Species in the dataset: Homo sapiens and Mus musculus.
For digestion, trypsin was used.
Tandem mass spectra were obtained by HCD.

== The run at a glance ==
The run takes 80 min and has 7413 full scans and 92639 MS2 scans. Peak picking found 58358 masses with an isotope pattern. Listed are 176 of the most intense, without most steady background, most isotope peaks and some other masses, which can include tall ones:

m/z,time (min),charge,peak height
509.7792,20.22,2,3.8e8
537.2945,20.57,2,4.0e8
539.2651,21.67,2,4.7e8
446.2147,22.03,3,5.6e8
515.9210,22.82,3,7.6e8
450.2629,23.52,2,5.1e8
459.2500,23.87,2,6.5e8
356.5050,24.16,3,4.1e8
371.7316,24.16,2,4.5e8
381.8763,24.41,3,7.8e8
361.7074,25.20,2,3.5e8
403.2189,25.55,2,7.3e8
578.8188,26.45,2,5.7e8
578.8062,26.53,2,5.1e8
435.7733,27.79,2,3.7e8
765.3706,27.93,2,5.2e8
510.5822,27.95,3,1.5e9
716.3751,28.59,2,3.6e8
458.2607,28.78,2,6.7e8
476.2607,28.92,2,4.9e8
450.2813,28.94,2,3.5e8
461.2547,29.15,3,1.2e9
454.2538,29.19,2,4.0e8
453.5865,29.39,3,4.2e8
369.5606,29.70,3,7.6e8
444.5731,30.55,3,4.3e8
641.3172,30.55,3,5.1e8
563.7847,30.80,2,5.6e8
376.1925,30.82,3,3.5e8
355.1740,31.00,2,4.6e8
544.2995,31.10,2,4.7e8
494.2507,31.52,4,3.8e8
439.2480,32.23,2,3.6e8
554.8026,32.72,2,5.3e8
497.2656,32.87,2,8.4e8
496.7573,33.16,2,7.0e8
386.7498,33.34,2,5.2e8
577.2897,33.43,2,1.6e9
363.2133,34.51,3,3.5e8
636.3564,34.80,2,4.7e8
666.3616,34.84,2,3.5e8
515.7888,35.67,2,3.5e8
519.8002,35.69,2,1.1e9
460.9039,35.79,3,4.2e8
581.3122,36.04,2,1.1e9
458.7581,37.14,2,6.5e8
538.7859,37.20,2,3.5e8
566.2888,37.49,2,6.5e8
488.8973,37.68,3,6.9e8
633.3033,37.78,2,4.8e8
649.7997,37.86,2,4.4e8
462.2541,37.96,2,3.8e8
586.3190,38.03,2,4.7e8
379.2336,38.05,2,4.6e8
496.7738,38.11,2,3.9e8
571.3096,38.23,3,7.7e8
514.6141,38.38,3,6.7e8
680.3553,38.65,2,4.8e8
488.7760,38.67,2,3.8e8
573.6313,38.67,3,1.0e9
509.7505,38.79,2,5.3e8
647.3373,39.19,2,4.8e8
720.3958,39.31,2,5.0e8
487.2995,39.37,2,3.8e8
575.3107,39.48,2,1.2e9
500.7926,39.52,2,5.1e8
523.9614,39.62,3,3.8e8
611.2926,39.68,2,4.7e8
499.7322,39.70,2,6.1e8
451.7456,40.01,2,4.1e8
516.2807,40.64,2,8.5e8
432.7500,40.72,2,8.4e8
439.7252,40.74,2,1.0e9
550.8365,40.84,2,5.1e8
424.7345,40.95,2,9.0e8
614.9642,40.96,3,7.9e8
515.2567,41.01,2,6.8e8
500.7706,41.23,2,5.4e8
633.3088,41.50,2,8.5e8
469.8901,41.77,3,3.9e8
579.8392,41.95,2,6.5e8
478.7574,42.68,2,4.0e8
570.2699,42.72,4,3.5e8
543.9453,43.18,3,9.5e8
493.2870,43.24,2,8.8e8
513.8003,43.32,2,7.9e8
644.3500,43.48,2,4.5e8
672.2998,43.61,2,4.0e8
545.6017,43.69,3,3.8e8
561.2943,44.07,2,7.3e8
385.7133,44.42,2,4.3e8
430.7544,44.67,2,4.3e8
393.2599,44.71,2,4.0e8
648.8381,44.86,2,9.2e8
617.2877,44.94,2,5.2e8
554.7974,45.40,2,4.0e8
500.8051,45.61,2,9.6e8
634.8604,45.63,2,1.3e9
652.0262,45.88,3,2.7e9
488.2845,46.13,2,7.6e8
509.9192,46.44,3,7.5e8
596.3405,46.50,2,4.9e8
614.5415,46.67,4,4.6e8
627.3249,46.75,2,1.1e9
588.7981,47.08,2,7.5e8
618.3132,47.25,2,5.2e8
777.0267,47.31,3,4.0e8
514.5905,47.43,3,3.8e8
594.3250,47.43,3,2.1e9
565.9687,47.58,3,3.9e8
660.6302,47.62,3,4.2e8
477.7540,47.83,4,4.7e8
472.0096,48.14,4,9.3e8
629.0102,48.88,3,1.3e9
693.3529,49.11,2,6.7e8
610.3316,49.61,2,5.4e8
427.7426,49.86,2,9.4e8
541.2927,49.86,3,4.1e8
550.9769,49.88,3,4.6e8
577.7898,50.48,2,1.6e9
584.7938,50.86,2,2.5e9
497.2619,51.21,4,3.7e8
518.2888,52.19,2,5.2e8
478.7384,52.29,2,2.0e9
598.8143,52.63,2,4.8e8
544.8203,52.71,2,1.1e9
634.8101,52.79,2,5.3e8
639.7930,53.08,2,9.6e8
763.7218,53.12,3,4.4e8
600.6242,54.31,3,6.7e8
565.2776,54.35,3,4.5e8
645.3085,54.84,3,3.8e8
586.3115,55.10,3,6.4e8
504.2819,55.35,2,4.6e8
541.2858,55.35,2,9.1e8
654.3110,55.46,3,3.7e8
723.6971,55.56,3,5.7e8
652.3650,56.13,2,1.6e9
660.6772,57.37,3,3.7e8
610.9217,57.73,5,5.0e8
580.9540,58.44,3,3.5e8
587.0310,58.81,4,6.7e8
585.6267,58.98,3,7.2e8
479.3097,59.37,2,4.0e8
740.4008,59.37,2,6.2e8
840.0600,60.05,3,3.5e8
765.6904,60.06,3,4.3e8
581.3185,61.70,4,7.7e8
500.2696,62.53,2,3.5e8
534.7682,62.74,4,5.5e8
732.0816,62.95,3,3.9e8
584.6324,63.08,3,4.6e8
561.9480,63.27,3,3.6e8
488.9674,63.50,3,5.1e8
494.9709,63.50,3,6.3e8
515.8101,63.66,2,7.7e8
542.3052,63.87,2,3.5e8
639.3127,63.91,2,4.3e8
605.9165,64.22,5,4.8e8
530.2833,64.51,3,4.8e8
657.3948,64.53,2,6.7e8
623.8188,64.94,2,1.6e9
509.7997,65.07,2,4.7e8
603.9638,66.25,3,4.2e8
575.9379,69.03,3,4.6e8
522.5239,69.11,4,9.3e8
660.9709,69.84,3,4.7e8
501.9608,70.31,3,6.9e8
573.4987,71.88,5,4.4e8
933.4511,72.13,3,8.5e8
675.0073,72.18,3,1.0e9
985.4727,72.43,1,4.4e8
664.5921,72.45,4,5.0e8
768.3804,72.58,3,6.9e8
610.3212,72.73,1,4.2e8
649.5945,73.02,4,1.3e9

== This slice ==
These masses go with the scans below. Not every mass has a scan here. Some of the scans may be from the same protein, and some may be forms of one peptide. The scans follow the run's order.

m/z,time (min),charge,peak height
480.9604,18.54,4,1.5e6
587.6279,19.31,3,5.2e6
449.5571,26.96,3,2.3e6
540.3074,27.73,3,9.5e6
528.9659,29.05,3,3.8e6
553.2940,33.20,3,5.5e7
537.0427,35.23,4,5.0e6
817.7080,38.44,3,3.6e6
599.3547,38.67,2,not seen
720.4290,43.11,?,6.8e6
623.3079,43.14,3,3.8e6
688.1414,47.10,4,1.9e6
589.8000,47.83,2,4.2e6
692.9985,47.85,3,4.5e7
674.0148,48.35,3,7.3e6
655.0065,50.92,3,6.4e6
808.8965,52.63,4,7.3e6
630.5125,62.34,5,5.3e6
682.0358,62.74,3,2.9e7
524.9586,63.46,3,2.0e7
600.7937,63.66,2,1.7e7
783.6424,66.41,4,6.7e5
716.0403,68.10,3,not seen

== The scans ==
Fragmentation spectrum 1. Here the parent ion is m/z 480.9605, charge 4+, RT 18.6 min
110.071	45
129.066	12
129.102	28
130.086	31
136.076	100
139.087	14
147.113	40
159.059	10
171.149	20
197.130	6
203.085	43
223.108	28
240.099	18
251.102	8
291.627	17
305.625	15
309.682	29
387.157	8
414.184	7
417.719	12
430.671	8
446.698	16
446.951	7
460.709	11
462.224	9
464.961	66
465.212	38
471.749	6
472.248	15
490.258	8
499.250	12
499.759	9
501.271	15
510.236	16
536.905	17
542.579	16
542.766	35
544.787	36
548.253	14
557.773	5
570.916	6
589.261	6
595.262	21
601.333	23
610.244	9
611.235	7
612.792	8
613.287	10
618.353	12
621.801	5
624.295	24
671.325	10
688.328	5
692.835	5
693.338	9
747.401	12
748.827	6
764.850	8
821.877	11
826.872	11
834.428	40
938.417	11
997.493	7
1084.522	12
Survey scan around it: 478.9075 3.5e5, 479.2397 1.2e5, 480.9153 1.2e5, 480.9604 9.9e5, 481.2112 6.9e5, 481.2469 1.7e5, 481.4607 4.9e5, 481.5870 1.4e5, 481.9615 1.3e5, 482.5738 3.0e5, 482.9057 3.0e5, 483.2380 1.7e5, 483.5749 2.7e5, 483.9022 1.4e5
Proposed peptide: M(ox)MNGSHYSYSESRVEK
Probability: 65%
Also possible: MM(ox)NGSHYSYSESRVEK (35%)
Too few site-determining ions to place the modification firmly.
Protein: Parkinson disease protein 7 homolog (Park7, Q99LX0)
Fragment assignments for the first candidate: y1 147.11, y5 618.35, y5++ 309.68, y6 747.40, y7 834.43, y7++ 417.72, y8 997.49, y8++ 499.25, y9 1084.52, y9++ 542.77, y10++ 624.30, y11++ 692.84, y11+++ 462.22, y13++ 764.85, y13+++ 510.24, y14++ 821.88, y14+++ 548.25, y1-H2O 129.10, y1-NH3 130.09, y5-NH3 601.33, b6-CH4SO 610.24, precursor-CH4SO++++ 464.96, int. YS-CO 223.11, int. YS 251.10, int. ESRV 472.25, immonium H 110.07, immonium Y 136.08, precursor-CH4SO++++ iso1 465.21, y11++ iso1 693.34

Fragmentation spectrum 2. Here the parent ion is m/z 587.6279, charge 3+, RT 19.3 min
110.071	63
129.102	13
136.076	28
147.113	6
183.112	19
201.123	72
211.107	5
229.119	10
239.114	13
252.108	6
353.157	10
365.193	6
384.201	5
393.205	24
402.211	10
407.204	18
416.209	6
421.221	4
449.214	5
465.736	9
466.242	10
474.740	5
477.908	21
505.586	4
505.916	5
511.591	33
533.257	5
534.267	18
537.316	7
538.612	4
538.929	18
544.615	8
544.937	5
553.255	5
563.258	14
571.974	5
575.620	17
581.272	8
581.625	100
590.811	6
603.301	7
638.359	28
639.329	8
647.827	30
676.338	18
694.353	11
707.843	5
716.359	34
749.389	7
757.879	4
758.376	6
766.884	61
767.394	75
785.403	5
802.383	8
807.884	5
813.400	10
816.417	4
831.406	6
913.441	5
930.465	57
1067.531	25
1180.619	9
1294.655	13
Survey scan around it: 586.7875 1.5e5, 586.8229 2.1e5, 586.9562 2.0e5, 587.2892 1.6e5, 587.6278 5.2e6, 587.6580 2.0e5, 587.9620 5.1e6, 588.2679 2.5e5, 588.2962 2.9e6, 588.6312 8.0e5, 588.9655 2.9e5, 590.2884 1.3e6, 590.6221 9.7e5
Proposed peptide: EVTHNIHYETYRAK
Probability: 99%
Also possible: n/a
Protein: Neuronal-specific septin-3 (Septin3, Q9Z1S5)
Fragment assignments: y1 147.11, y4 537.32, y5 638.36, y6 767.39, y6++ 384.20, y7 930.47, y7++ 465.74, y8 1067.53, y8++ 534.27, y9 1180.62, y9++ 590.81, y10 1294.66, y10++ 647.83, y11++ 716.36, y11+++ 477.91, y12++ 766.88, y12+++ 511.59, y13++ 816.42, y13+++ 544.62, b2 229.12, b5 581.27, b6 694.35, b7 831.41, b7++ 416.21, b13++ 807.88, y1-H2O 129.10, y6-H2O 749.39, y7-NH3 913.44, y10-NH3++ 639.33, y11-NH3++ 707.84, y12-H2O++ 757.88, y12-NH3++ 758.38, b2-H2O 211.11, b4-H2O 449.21, b5-H2O 563.26, b6-H2O 676.34, b7-H2O 813.40, b7-H2O++ 407.20, b9-H2O++ 553.26, a2 201.12, precursor-H2O+++ 581.63, int. TH 239.11, int. HN 252.11, int. THN 353.16, int. HNI 365.19, int. TYR 421.22, int. THNI 466.24, immonium H 110.07, immonium Y 136.08

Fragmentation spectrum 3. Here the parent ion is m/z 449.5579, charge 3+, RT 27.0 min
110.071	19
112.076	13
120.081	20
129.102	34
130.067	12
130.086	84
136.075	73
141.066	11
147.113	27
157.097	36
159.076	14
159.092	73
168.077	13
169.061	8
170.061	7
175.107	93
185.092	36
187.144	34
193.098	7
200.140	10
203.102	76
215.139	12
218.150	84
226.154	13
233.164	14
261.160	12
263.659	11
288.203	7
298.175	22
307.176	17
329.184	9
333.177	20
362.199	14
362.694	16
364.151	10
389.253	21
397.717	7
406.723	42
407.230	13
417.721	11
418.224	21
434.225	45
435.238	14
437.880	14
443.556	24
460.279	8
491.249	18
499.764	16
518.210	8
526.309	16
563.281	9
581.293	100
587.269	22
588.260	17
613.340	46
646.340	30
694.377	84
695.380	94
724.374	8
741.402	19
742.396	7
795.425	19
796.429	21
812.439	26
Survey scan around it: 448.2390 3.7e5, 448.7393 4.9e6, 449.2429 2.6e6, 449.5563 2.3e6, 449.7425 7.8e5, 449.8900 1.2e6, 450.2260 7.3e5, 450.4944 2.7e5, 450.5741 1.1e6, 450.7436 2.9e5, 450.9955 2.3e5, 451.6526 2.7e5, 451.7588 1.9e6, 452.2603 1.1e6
Proposed peptide: QGYWAQSHTLR
Probability: 99%
Also possible: n/a
Protein: TBC1 domain family member 24 (Tbc1d24, Q3UUG6)
Fragment assignments: y2 288.20, y3 389.25, y4 526.31, y4++ 263.66, y5 613.34, y5++ 307.18, y6 741.40, y7 812.44, y7++ 406.72, y8++ 499.76, y9++ 581.29, y6-NH3 724.37, y6-H2O++ 362.20, y6-NH3++ 362.69, y7-H2O++ 397.72, y8-NH3++ 491.25, b2-H2O 168.08, b2-NH3 169.06, b4-NH3 518.21, b5-H2O 588.26, precursor-H2O+++ 443.56, immonium H 110.07, immonium Y 136.08, immonium W 159.09
Another precursor seems to contribute: TTIFTDAK (2+), giving y1 147.11, b2 203.10, y2 218.15, y3 333.18, y4 434.23, y6 694.38, y7 795.43

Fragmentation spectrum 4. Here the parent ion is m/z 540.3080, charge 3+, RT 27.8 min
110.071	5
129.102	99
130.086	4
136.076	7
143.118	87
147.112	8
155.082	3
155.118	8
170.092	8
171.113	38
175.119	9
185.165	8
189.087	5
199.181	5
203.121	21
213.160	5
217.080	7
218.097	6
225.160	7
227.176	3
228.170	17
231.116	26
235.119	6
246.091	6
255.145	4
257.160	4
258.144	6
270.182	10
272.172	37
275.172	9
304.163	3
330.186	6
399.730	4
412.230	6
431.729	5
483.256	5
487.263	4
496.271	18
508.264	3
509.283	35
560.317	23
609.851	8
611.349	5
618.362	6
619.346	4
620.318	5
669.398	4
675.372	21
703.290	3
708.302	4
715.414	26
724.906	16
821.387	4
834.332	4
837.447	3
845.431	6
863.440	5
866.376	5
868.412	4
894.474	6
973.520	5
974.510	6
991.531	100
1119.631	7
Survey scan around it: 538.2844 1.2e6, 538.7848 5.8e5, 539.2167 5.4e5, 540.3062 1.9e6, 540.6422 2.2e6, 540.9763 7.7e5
Proposed peptide: GLVMVKPGSIQPHQK
Probability: 99%
Also possible: n/a
Protein: Elongation factor Tu, mitochondrial (Tufm, Q8BFR5)
Fragment assignments: y1 147.11, y2 275.17, y3 412.23, y4 509.28, y4++ 255.15, y8 894.47, y9 991.53, y9++ 496.27, y10 1119.63, y10++ 560.32, y11++ 609.85, y12++ 675.37, y13++ 724.91, b2 171.11, b3 270.18, y1-H2O 129.10, y1-NH3 130.09, y2-H2O 257.16, y2-NH3 258.14, y5-NH3 620.32, y9-H2O 973.52, y9-NH3 974.51, y9-H2O++ 487.26, a2 143.12, int. PG 155.08, int. LV-CO 185.17, int. VM-CO 203.12, int. LV 213.16, int. VK 228.17, int. VM 231.12, int. PH 235.12, int. VMV 330.19, int. PGSIQ 483.26, immonium H 110.07

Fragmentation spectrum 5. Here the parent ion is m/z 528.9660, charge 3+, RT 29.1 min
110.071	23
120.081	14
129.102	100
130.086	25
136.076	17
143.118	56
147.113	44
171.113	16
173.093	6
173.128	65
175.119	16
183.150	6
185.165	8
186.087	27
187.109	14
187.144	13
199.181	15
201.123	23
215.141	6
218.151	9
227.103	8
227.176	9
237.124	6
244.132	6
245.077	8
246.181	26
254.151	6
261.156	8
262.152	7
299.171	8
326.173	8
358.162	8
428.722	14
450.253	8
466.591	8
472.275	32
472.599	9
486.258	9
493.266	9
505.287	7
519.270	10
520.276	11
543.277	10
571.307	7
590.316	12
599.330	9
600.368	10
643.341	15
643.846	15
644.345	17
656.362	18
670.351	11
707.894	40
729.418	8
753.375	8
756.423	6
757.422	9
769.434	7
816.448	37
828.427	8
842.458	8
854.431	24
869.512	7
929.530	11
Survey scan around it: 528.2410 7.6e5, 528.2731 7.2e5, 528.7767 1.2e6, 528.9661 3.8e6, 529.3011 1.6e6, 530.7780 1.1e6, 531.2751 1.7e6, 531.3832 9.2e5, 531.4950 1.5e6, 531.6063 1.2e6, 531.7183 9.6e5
Proposed peptide: AVKDELLSEKPEVK
Probability: 99%
Also possible: n/a
Protein: Isoform 6 of Nuclear factor 1 A-type (Nfia, Q02780-6) (or a close relative)
Fragment assignments: y1 147.11, y2 246.18, y4 472.28, y5 600.37, y6 729.42, y7 816.45, y8 929.53, y11++ 643.85, y12++ 707.89, y13++ 757.42, y13+++ 505.29, b2 171.11, b5 543.28, b6 656.36, b7 769.43, b9++ 493.27, b12++ 670.35, y1-H2O 129.10, y1-NH3 130.09, a2 143.12, int. PEV 326.17, int. DEL 358.16, int. KDEL 486.26, y11++ iso1 644.35

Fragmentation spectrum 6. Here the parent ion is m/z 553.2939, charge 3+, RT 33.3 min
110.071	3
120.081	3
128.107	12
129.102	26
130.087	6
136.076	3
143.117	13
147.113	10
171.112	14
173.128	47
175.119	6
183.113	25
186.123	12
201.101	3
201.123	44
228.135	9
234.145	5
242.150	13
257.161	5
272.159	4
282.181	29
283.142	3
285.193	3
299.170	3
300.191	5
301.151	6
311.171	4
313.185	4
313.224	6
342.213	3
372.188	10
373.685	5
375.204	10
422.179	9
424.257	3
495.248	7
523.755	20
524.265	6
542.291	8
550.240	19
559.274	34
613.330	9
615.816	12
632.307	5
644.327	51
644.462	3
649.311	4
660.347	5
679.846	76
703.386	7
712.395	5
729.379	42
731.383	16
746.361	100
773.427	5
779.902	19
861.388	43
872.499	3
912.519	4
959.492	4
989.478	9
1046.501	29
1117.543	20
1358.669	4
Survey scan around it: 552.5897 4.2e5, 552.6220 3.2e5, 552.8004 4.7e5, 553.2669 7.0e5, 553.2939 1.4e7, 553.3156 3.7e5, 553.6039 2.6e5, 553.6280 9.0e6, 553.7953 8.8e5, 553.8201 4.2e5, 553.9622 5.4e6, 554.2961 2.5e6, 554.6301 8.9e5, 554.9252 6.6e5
Proposed peptide: VTVAGLAGKDPVQC(cam)SR
Probability: 99%
Also possible: n/a
Protein: Parkinson disease protein 7 homolog (Park7, Q99LX0)
Fragment assignments: y1 175.12, y3 422.18, y4 550.24, y5 649.31, y6 746.36, y6++ 373.69, y7 861.39, y8 989.48, y8++ 495.25, y9 1046.50, y9++ 523.76, y10 1117.54, y10++ 559.27, y11++ 615.82, y12++ 644.33, y13 1358.67, y13++ 679.85, y14++ 729.38, y15++ 779.90, b2 201.12, b3 300.19, b10 912.52, b2-H2O 183.11, b3-H2O 282.18, a2 173.13, int. VA-CO 143.12, int. VA 171.11, int. GK 186.12, int. VQ 228.14, int. AGL 242.15, int. AGK 257.16, int. TVA 272.16, int. GLAG 299.17, int. GKD 301.15, int. AGLA 313.19, int. AGKD 372.19

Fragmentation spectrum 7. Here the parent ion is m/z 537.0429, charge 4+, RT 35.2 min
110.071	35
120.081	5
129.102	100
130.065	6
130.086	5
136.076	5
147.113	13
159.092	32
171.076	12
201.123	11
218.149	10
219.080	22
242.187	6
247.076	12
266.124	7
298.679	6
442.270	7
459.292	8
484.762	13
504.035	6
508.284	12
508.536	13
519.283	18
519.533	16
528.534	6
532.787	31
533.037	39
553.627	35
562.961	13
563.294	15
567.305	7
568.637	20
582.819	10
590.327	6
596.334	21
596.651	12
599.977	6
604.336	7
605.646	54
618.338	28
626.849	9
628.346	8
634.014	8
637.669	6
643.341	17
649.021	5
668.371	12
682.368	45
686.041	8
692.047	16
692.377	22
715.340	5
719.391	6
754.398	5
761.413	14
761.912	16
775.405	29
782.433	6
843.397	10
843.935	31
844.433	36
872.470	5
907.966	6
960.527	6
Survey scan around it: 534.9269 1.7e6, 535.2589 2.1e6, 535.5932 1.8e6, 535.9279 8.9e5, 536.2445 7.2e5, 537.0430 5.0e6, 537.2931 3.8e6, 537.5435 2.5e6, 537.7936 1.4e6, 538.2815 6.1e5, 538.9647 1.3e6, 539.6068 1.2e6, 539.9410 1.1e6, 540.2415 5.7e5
Proposed peptide: DMIARPRQPVAQWHQLKA
Probability: 99%
Also possible: n/a
Protein: Synaptotagmin-7 (Syt7, Q9R0N7)
Fragment assignments: y2 218.15, y4 459.29, y5++ 298.68, y6 782.43, y17++++ 508.28, b2 247.08, b8++ 484.76, b10++ 582.82, b11++ 618.34, b12++ 682.37, b13++ 775.41, b14++ 843.94, b14+++ 562.96, b15++ 907.97, b15+++ 605.65, b16+++ 643.34, b17+++ 686.04, y2-NH3 201.12, y4-NH3 442.27, a2 219.08, precursor-NH3++++ 532.79, int. LK 242.19, int. HQ 266.12, immonium H 110.07, immonium W 159.09, y17++++ iso1 508.54, precursor-NH3++++ iso1 533.04, b14+++ iso1 563.29, b14++ iso1 844.43

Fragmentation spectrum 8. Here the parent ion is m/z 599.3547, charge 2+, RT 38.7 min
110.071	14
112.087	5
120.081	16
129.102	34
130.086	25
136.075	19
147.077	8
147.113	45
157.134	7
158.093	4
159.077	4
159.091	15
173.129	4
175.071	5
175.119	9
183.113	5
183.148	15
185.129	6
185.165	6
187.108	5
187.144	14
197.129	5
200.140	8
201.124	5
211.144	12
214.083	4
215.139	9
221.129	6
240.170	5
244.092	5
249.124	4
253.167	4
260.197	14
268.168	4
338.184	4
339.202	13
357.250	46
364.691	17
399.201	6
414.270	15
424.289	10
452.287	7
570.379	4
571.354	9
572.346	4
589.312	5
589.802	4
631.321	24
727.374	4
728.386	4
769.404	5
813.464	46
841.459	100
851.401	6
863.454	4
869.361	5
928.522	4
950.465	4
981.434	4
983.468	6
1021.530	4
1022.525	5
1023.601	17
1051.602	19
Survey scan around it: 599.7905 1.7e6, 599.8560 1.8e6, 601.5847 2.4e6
Proposed peptide: LRETMPLPLK
Probability: 99%
Also possible: n/a
Protein: Regulator of G-protein signaling 7-binding protein (Rgs7bp, Q8BQP9)
Fragment assignments: y1 147.11, y2 260.20, y3 357.25, y8 928.52, b5 631.32, b6++ 364.69, b7 841.46, b9 1051.60, y1-H2O 129.10, y1-NH3 130.09, b2-NH3 253.17, a7 813.46, a9 1023.60, int. PL-CO 183.15, int. PL 211.14, immonium R-NH3 112.09

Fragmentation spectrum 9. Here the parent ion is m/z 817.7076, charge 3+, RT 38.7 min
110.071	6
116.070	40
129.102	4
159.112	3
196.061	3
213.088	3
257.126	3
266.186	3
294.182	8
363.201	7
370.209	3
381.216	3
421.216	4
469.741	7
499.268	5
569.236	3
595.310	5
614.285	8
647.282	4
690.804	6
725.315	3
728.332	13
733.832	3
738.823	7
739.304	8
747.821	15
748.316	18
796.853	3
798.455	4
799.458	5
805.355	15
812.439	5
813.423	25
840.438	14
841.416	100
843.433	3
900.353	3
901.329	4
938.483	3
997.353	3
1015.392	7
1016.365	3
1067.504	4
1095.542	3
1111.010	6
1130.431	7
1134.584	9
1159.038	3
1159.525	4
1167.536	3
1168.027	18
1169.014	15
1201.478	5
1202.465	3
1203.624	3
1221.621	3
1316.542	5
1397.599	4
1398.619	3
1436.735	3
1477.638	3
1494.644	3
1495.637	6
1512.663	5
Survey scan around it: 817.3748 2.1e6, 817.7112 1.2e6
Proposed peptide: no reliable match

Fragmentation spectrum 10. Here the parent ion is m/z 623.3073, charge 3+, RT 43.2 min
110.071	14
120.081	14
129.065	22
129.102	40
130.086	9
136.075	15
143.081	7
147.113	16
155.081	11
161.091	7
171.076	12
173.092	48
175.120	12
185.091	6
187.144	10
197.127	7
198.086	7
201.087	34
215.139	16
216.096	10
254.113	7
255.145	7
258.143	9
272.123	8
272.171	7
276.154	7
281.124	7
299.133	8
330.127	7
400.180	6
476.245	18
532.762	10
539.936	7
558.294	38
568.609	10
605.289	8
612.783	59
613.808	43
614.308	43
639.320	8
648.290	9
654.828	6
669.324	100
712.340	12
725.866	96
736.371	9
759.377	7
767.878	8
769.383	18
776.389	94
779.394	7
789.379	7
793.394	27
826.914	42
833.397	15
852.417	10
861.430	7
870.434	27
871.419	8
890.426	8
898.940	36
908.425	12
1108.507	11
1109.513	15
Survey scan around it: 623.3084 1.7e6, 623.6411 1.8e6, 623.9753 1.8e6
Proposed peptide: AGSTTLLC(cam)RDGPGFYPR
Probability: 99%
Also possible: n/a
Protein: Leucine-rich repeat LGI family member 4 (Lgi4, Q8K1S1)
Fragment assignments: y1 175.12, y2 272.17, y5 639.32, y6 736.37, y7 793.39, y8 908.43, y9++ 532.76, y10++ 612.78, y11++ 669.32, y12++ 725.87, y13++ 776.39, y14++ 826.91, y15++ 870.43, y16++ 898.94, b2 129.07, b3 216.10, y2-NH3 255.15, y8-H2O 890.43, y13-NH3++ 767.88, y15-H2O++ 861.43, b3-H2O 198.09, b4-H2O 299.13, b5-H2O 400.18, int. GP 155.08, int. TL-CO 187.14, int. TL-H2O 197.13, int. TL 215.14, immonium F 120.08, immonium Y 136.08

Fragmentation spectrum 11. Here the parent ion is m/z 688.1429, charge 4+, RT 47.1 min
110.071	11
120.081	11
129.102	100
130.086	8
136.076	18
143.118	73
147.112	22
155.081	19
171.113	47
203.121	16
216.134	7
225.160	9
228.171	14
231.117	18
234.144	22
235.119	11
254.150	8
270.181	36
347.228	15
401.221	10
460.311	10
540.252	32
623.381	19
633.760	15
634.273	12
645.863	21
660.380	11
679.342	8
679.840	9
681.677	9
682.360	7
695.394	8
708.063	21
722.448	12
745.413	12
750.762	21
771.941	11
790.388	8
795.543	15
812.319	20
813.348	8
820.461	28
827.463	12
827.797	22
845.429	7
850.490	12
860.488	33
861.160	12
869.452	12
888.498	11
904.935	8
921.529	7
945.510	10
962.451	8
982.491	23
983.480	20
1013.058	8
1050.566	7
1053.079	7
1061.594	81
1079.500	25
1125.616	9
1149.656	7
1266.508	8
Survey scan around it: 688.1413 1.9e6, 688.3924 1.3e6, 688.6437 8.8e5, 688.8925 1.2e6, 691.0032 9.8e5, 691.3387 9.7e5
Relative to scan 4, the neutral mass is about 1130.64 Da heavier. The peaks in common include that scan's b2, b3 and y1. Shifted by that mass, divided by the ion's charge: scan 4's y4++ to 820.46 (y14++ here), y9++ to 1061.59 (y19++ here), y10++ to 1125.62 (y20++ here).
Proposed peptide: GLVMVKPGSIQPHQKVEAQVYILSK
Probability: 99%
Also possible: n/a
Protein: Elongation factor Tu, mitochondrial (Tufm, Q8BFR5)
Fragment assignments: y1 147.11, y2 234.14, y3 347.23, y4 460.31, y5 623.38, y6 722.45, y7 850.49, y8 921.53, y9 1050.57, y10 1149.66, y13++ 771.94, y14++ 820.46, y18++ 1013.06, y19++ 1061.59, y19+++ 708.06, y20++ 1125.62, y20+++ 750.76, y22+++ 827.46, y23+++ 860.49, b2 171.11, b3 270.18, b4 401.22, y1-H2O 129.10, y1-NH3 130.09, y2-H2O 216.13, y19-NH3++ 1053.08, a2 143.12, int. PG 155.08, int. VM-CO 203.12, int. VK 228.17, int. VM 231.12, int. PH 235.12, immonium H 110.07, immonium Y 136.08, y22+++ iso1 827.80

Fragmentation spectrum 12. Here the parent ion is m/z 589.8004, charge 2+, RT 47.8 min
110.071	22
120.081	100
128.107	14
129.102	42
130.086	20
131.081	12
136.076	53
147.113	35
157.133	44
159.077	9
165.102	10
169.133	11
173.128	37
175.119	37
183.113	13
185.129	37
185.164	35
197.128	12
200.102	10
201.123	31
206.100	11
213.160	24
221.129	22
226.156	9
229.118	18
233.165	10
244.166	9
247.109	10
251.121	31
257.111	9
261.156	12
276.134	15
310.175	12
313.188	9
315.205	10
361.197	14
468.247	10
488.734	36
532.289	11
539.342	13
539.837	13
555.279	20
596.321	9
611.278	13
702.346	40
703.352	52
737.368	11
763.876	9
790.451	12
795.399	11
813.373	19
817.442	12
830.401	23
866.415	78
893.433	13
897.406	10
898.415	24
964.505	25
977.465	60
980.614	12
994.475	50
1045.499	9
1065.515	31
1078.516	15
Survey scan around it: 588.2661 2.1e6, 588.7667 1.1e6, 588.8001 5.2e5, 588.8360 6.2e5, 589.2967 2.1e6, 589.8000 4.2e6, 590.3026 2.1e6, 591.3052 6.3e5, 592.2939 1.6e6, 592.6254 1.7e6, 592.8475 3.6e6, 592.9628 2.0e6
Proposed peptide: LAQYDNLWR
Probability: 95%
Also possible: n/a
Protein: Mitochondrial dynamics protein MID51 (Mief1, Q8BGV8)
Fragment assignments: y1 175.12, y2 361.20, y5 703.35, y6 866.42, y7 994.48, y8 1065.52, b2 185.13, b3 313.19, y7-H2O++ 488.73, a2 157.13, immonium Y 136.08
Another precursor seems to contribute: VTFQFSYGTK (2+), giving y1 147.11, b2 201.12, y4 468.25, y5 555.28, y6 702.35, y7 830.40, y9 1078.52

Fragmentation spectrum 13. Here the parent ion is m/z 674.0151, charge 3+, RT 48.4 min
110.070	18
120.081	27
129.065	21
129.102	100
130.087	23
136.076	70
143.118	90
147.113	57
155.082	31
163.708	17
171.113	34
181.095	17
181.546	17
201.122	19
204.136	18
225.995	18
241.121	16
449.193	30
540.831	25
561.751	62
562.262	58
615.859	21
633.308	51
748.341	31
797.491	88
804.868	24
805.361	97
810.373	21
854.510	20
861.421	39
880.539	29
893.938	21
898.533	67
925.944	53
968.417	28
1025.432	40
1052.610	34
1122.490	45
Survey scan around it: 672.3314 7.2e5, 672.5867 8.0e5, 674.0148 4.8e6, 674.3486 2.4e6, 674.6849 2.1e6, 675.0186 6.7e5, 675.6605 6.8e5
Proposed peptide: LRLTVVDTPGYGDAINC(cam)R
Probability: 90%
Also possible: n/a
Protein: Septin-2 (Septin2, P42208)
Fragment assignments: y3 449.19, y5 633.31, y6 748.34, y7 805.36, y8 968.42, y9 1025.43, y10 1122.49, y10++ 561.75, b7 797.49, b8 898.53, b10 1052.61, y15-H2O++ 810.37, b8-H2O 880.54, int. PG 155.08, int. TV 201.12, immonium Y 136.08

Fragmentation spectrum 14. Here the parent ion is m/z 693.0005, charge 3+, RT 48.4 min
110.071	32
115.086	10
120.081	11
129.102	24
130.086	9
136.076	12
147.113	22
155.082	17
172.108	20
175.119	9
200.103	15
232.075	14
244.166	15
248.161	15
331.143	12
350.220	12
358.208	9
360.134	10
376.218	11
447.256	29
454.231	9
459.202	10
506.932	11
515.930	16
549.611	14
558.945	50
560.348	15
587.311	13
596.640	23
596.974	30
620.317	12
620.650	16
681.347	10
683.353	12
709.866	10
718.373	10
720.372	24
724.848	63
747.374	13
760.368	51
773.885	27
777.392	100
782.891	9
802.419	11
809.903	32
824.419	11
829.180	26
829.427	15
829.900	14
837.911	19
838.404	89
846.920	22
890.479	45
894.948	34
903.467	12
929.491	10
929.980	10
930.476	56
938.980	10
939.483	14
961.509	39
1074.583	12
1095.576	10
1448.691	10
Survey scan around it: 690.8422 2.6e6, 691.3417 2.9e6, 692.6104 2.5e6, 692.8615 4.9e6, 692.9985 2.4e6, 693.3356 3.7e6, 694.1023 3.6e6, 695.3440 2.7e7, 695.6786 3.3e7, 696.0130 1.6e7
Proposed peptide: AGCQVVAPSDMMDGRVEAIK
Probability: 90%
Also possible: n/a
Protein: Delta-aminolevulinic acid dehydratase (Alad, P10518)
Fragment assignments: y1 147.11, y13 1448.69, y13++ 724.85, y14++ 760.37, y15++ 809.90, b3 232.08, b4 360.13, b5 459.20, y1-H2O 129.10, y1-NH3 130.09

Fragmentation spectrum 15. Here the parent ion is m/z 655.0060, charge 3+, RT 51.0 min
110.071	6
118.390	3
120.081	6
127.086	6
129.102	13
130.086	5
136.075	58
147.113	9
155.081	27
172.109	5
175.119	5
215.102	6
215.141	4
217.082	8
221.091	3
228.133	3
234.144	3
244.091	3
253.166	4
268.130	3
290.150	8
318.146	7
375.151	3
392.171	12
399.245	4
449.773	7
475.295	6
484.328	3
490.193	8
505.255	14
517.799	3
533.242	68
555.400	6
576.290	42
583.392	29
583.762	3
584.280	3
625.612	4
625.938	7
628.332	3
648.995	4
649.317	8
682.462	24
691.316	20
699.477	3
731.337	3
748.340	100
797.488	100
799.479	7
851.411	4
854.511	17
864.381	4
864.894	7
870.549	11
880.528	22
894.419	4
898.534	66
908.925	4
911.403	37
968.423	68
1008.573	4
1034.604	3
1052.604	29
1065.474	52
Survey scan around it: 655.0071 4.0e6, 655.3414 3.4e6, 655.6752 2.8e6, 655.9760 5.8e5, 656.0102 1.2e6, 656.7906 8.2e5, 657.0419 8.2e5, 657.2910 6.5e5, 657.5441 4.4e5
Relative to scan 13, the neutral mass is about 57.03 Da lighter. Recurring here: that scan's b7, b8 and b10. Moved by the same mass: that scan's y3 to 392.17, y5 to 576.29, y6 to 691.32, y7 to 748.34, y8 to 911.40.
Proposed peptide: LRLTVVDTPGYGDAINCR
Probability: 99%
Also possible: n/a
Protein: Septin-2 (Septin2, P42208)
Fragment assignments: y1 175.12, y3 392.17, y4 505.26, y5 576.29, y6 691.32, y7 748.34, y8 911.40, y9 968.42, y10 1065.47, y10++ 533.24, y11++ 583.76, b4 484.33, b5 583.39, b6 682.46, b7 797.49, b7++ 399.25, b8 898.53, b8++ 449.77, b10 1052.60, y14-H2O++ 731.34, b2-NH3 253.17, b2-NH3++ 127.09, b8-H2O 880.53, b10-H2O 1034.60, b10-H2O++ 517.80, b12-NH3++ 628.33, a5 555.40, precursor-H2O+++ 649.00, int. PG 155.08, int. VD 215.10, int. LT 215.14, int. DT 217.08, int. GY 221.09, int. IN 228.13, int. GDA 244.09, int. PGY 318.15, int. PGYGD 490.19, immonium Y 136.08

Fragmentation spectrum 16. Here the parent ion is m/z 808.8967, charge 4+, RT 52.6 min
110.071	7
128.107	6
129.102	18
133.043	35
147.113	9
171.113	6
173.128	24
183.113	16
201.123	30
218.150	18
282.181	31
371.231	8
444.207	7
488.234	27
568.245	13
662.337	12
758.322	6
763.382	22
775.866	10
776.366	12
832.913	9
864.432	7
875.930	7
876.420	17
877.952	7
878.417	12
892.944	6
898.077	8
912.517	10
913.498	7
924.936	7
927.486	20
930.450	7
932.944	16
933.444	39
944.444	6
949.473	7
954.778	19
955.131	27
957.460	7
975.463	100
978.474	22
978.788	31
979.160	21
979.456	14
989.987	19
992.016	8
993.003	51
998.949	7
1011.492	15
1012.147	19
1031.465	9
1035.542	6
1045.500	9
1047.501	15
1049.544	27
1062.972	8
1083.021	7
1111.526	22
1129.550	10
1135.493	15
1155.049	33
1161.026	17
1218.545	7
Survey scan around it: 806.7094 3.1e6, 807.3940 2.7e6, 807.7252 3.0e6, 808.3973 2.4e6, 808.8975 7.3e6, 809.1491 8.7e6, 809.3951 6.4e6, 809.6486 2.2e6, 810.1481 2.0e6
Against scan 6, the neutral mass is about 1574.70 Da heavier. Shared peaks include that scan's b2 and b10. Shifted by that mass, divided by the ion's charge: scan 6's y6++ to 1161.03 (y20++ here).
Proposed peptide: VTVAGLAGKDPVQC(cam)SRDVMIC(cam)PDTSLEDAK
Probability: 99%
Also possible: n/a
Protein: Parkinson disease protein 7 homolog (Park7, Q99LX0)
Fragment assignments: y1 147.11, y2 218.15, y6 662.34, y7 763.38, y8 878.42, y9 975.46, y9++ 488.23, y10 1135.49, y10++ 568.25, y17++ 998.95, y18++ 1062.97, y20++ 1161.03, y21++ 1218.55, y24+++ 898.08, y26+++ 954.78, y27+++ 978.47, y28+++ 1011.49, b2 201.12, b4 371.23, b10 912.52, b17++ 877.95, b18++ 927.49, b19++ 993.00, b20++ 1049.54, b21++ 1129.55, y1-H2O 129.10, y4-H2O 444.21, y9-H2O 957.46, b2-H2O 183.11, b3-H2O 282.18, a2 173.13, int. VA 171.11, immonium C(cam) 133.04

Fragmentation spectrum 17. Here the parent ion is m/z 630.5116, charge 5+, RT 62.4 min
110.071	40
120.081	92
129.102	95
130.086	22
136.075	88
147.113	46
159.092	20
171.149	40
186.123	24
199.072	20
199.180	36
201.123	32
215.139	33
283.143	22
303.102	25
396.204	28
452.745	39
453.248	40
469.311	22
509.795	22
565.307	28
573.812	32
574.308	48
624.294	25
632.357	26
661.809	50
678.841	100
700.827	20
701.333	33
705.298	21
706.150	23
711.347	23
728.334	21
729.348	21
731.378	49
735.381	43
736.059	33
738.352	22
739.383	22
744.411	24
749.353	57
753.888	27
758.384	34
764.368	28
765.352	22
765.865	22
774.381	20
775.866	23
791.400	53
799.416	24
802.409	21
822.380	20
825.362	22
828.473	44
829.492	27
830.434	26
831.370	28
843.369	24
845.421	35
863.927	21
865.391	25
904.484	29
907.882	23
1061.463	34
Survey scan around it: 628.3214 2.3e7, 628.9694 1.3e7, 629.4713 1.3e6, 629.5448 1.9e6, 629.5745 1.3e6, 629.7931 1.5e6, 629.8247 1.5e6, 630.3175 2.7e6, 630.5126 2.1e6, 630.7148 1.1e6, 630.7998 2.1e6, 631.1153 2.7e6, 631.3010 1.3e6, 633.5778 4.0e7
Proposed peptide: LRTMLITHM(ox)QDLQEVTQDLHYENFR at M+1
Probability: 70%
Also possible: LRTMLITH(ox)MQDLQEVTQDLHYENFR at M+1 (10%); LRTM(ox)LITHMQDLQEVTQDLHYENFR at M+1 (10%)
Too few site-determining ions to place the modification firmly.
Protein: Septin-2 (Septin2, P42208)
Fragment assignments for the first candidate: y4++ 283.14, y5 728.33, y6 865.39, y10++ 661.81, y11++ 711.35, y12++ 775.87, b3++ 186.12, b7 829.49, b11++ 678.84, b12++ 735.38, b13++ 799.42, b14++ 863.93, y13-NH3++ 831.37, immonium H 110.07, immonium F 120.08, immonium Y 136.08

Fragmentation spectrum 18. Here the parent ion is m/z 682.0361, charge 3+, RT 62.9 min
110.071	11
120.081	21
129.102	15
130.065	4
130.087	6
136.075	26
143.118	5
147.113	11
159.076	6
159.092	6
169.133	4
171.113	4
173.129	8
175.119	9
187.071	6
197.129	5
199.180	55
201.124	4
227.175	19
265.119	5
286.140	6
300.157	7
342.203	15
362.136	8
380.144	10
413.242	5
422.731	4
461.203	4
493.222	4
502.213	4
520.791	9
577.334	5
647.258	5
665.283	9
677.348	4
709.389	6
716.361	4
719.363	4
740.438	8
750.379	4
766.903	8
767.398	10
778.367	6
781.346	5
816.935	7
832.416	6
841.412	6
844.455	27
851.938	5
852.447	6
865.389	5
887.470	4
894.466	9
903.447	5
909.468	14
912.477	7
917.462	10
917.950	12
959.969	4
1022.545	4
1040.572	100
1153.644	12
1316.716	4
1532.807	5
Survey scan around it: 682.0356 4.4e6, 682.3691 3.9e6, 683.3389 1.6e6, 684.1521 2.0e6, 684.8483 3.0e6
Proposed peptide: LLDAVDTYIPVPTRDLDK
Probability: 99%
Also possible: n/a
Protein: Elongation factor Tu, mitochondrial (Tufm, Q8BFR5)
Fragment assignments: y1 147.11, y7 844.46, y7++ 422.73, y9 1040.57, y9++ 520.79, y10 1153.64, y10++ 577.33, y11 1316.72, y12++ 709.39, y13 1532.81, y13++ 766.90, y16++ 909.47, b2 227.18, b3 342.20, b4 413.24, y1-H2O 129.10, y1-NH3 130.09, a2 199.18, precursor++ 1022.55, int. AV-CO 143.12, int. DA-CO 159.08, int. PV-CO 169.13, int. AV 171.11, int. DA 187.07, int. PV 197.13, int. TY 265.12, int. DAV 286.14, int. LDA 300.16, int. DTY-H2O 362.14, int. DTY 380.14, immonium Y 136.08, y13++ iso1 767.40

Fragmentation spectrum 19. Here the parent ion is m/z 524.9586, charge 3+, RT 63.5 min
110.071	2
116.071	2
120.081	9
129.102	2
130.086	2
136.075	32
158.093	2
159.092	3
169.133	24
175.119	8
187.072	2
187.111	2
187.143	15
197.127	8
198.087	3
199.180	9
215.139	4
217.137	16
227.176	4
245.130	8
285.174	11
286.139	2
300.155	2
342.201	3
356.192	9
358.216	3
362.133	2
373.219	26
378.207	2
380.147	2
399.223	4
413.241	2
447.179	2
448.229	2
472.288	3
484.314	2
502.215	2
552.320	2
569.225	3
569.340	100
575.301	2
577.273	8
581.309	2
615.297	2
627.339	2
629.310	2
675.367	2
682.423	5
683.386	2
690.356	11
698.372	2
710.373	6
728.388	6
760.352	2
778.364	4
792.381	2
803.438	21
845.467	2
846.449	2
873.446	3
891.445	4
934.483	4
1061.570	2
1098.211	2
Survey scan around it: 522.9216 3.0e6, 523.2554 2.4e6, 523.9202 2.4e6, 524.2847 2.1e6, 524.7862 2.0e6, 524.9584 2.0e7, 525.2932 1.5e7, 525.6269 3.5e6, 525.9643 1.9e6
Compared with scan 18, the neutral mass is about 471.23 Da lighter. Recurring here: that scan's b2, b3 and b4. Shifted by that mass, divided by the ion's charge: that scan's y7 to 373.22 (y3 here), y7++ to 187.11 (y3++ here), y9 to 569.34 (y5 here), y9++ to 285.17 (y5++ here), y10 to 682.42 (y6 here).
Proposed peptide: LLDAVDTYIPVPTR
Probability: 99%
Also possible: n/a
Protein: Elongation factor Tu, mitochondrial (Tufm, Q8BFR5)
Fragment assignments: y1 175.12, y3 373.22, y3++ 187.11, y4 472.29, y5 569.34, y5++ 285.17, y6 682.42, y9 1061.57, b2 227.18, b3 342.20, b4 413.24, b6 627.34, b7 728.39, b8 891.45, y1-NH3 158.09, y3-NH3 356.19, y5-NH3 552.32, b7-H2O 710.37, b8-H2O 873.45, a2 199.18, int. PV-CO 169.13, int. DA 187.07, int. PV 197.13, int. DAV 286.14, int. LDA 300.16, int. DTY-H2O 362.13, int. DTY 380.15, int. LDAV 399.22, immonium Y 136.08

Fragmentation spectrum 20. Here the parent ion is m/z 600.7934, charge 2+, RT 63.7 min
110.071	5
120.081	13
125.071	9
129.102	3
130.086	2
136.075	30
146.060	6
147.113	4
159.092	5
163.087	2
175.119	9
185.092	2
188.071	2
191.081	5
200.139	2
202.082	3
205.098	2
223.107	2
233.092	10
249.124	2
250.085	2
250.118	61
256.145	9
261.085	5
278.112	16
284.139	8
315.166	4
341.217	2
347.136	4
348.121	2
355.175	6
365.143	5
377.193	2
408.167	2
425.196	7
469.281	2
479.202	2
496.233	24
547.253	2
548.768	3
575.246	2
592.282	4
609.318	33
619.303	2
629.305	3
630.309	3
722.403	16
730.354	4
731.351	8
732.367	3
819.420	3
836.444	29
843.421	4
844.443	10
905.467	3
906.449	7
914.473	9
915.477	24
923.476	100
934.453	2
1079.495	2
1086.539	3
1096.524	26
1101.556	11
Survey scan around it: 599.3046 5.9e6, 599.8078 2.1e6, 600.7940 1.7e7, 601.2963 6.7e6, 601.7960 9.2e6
Proposed peptide: NYSNLLAFCR
Probability: 99%
Also possible: n/a
Protein: Metaxin-2 (Mtx2, O88441)
Fragment assignments: y1 175.12, y3 425.20, y4 496.23, y5 609.32, y6 722.40, y7 836.44, y9 1086.54, b2 278.11, b3 365.14, y3-NH3 408.17, y4-NH3 479.20, y7-NH3 819.42, b2-NH3 261.09, b3-H2O 347.14, b3-NH3 348.12, b5-NH3 575.25, a2 250.12, int. SN 202.08, int. SNL 315.17, int. NLL 341.22, immonium F 120.08, immonium Y 136.08

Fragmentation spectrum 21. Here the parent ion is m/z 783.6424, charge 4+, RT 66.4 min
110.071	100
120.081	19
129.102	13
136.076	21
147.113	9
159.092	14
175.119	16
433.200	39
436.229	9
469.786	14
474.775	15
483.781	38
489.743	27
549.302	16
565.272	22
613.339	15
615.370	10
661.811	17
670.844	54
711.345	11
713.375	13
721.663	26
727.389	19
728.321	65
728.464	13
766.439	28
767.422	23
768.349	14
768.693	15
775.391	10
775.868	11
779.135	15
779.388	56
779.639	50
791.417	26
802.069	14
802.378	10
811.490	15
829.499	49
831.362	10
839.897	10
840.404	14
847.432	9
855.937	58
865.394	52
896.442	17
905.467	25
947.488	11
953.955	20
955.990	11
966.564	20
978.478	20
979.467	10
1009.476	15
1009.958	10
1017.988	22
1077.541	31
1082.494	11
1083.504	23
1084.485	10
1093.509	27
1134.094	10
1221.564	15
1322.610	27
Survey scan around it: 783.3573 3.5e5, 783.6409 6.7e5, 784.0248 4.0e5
Proposed peptide: LRTMLITHMQDLQEVTQDLHYENFR
Probability: 99%
Also possible: n/a
Protein: Septin-2 (Septin2, P42208)
Fragment assignments: y1 175.12, y3 436.23, y4 565.27, y6 865.39, y6++ 433.20, y7 978.48, y7++ 489.74, y8 1093.51, y9 1221.56, y10 1322.61, y10++ 661.81, y11++ 711.35, y12++ 775.87, y13++ 839.90, y14++ 896.44, y15++ 953.96, y16++ 1017.99, y17++ 1083.50, y18+++ 768.35, b5 615.37, b7 829.50, b8 966.56, b8++ 483.78, b9++ 549.30, b10++ 613.34, b11++ 670.84, b12++ 727.39, b13++ 791.42, b14++ 855.94, b15++ 905.47, b16++ 955.99, b18++ 1077.54, b19++ 1134.09, b20+++ 802.07, y16-NH3++ 1009.48, b7-H2O 811.49, b8-H2O++ 474.78, b14-NH3++ 847.43, b16-NH3++ 947.49, precursor-H2O++++ 779.14, precursor-NH3++++ 779.39, immonium H 110.07, immonium F 120.08, immonium Y 136.08, precursor-NH3++++ iso1 779.64, y13++ iso1 840.40

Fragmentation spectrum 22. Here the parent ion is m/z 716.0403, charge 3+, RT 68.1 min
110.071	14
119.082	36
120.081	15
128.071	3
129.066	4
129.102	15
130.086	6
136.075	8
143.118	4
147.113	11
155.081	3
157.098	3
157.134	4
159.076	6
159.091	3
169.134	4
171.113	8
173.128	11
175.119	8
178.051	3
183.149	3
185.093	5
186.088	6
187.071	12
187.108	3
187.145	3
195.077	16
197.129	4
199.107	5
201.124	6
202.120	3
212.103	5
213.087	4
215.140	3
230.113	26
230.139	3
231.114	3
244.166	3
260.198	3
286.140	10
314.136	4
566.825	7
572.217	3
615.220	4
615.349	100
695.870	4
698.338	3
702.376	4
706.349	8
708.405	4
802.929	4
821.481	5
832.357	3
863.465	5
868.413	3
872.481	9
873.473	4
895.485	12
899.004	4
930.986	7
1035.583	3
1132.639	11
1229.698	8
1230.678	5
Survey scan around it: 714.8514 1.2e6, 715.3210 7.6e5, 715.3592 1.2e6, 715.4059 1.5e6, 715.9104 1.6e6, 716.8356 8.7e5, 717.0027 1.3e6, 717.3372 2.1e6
Proposed peptide: GEVAGQTLSLM(ox)EQLRGEALK
Probability: 90%
Also possible: n/a
Protein: Glutamine--tRNA ligase (Qars1, Q8BML9)
Fragment assignments: y1 147.11, y2 260.20, y12++ 695.87, y14++ 802.93, y16++ 895.49, y17++ 930.99, b2 187.07, b3 286.14, y1-H2O 129.10, y1-NH3 130.09, a2 159.08

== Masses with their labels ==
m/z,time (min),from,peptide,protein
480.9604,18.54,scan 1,M(ox)MNGSHYSYSESRVEK (site uncertain),Park7
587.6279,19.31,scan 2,EVTHNIHYETYRAK,Septin3
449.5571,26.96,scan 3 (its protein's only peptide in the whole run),QGYWAQSHTLR,Tbc1d24 (rests on one peptide)
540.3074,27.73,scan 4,GLVMVKPGSIQPHQK,Tufm
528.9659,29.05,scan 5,AVKDELLSEKPEVK,Nfia (or a close relative)
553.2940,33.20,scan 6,VTVAGLAGKDPVQC(cam)SR,Park7
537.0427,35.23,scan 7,DMIARPRQPVAQWHQLKA,Syt7
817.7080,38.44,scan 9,not assigned,-
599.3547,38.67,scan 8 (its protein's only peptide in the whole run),LRETMPLPLK,Rgs7bp (rests on one peptide)
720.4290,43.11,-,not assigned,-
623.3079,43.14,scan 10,AGSTTLLC(cam)RDGPGFYPR,Lgi4
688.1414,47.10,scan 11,GLVMVKPGSIQPHQKVEAQVYILSK,Tufm
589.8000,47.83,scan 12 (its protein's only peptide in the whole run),LAQYDNLWR,Mief1 (rests on one peptide)
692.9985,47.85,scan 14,AGCQVVAPSDMMDGRVEAIK,Alad
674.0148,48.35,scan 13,LRLTVVDTPGYGDAINC(cam)R,Septin2
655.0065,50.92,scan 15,LRLTVVDTPGYGDAINCR,Septin2
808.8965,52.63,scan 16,VTVAGLAGKDPVQC(cam)SRDVMIC(cam)PDTSLEDAK,Park7
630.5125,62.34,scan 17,LRTMLITHM(ox)QDLQEVTQDLHYENFR at M+1 (site uncertain),Septin2
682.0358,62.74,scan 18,LLDAVDTYIPVPTRDLDK,Tufm
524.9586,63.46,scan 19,LLDAVDTYIPVPTR,Tufm
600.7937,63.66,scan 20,NYSNLLAFCR,Mtx2
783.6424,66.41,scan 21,LRTMLITHMQDLQEVTQDLHYENFR,Septin2
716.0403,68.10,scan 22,GEVAGQTLSLM(ox)EQLRGEALK,Qars1

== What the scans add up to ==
- Scans 1, 6 and 16: 3 peptides of Parkinson disease protein 7 homolog (Park7, Q99LX0). These scans cover residues 33-62 and 133-148 of its 189 residues.
- Scans 4, 11, 18 and 19: 4 peptides of Elongation factor Tu, mitochondrial (Tufm, Q8BFR5). These scans cover residues 239-256 and 337-361 of its 452 residues.
- Scans 13, 15, 17 and 21: 2 peptides of Septin-2 (Septin2, P42208). These scans cover residues 95-112 and 276-300 of its 361 residues.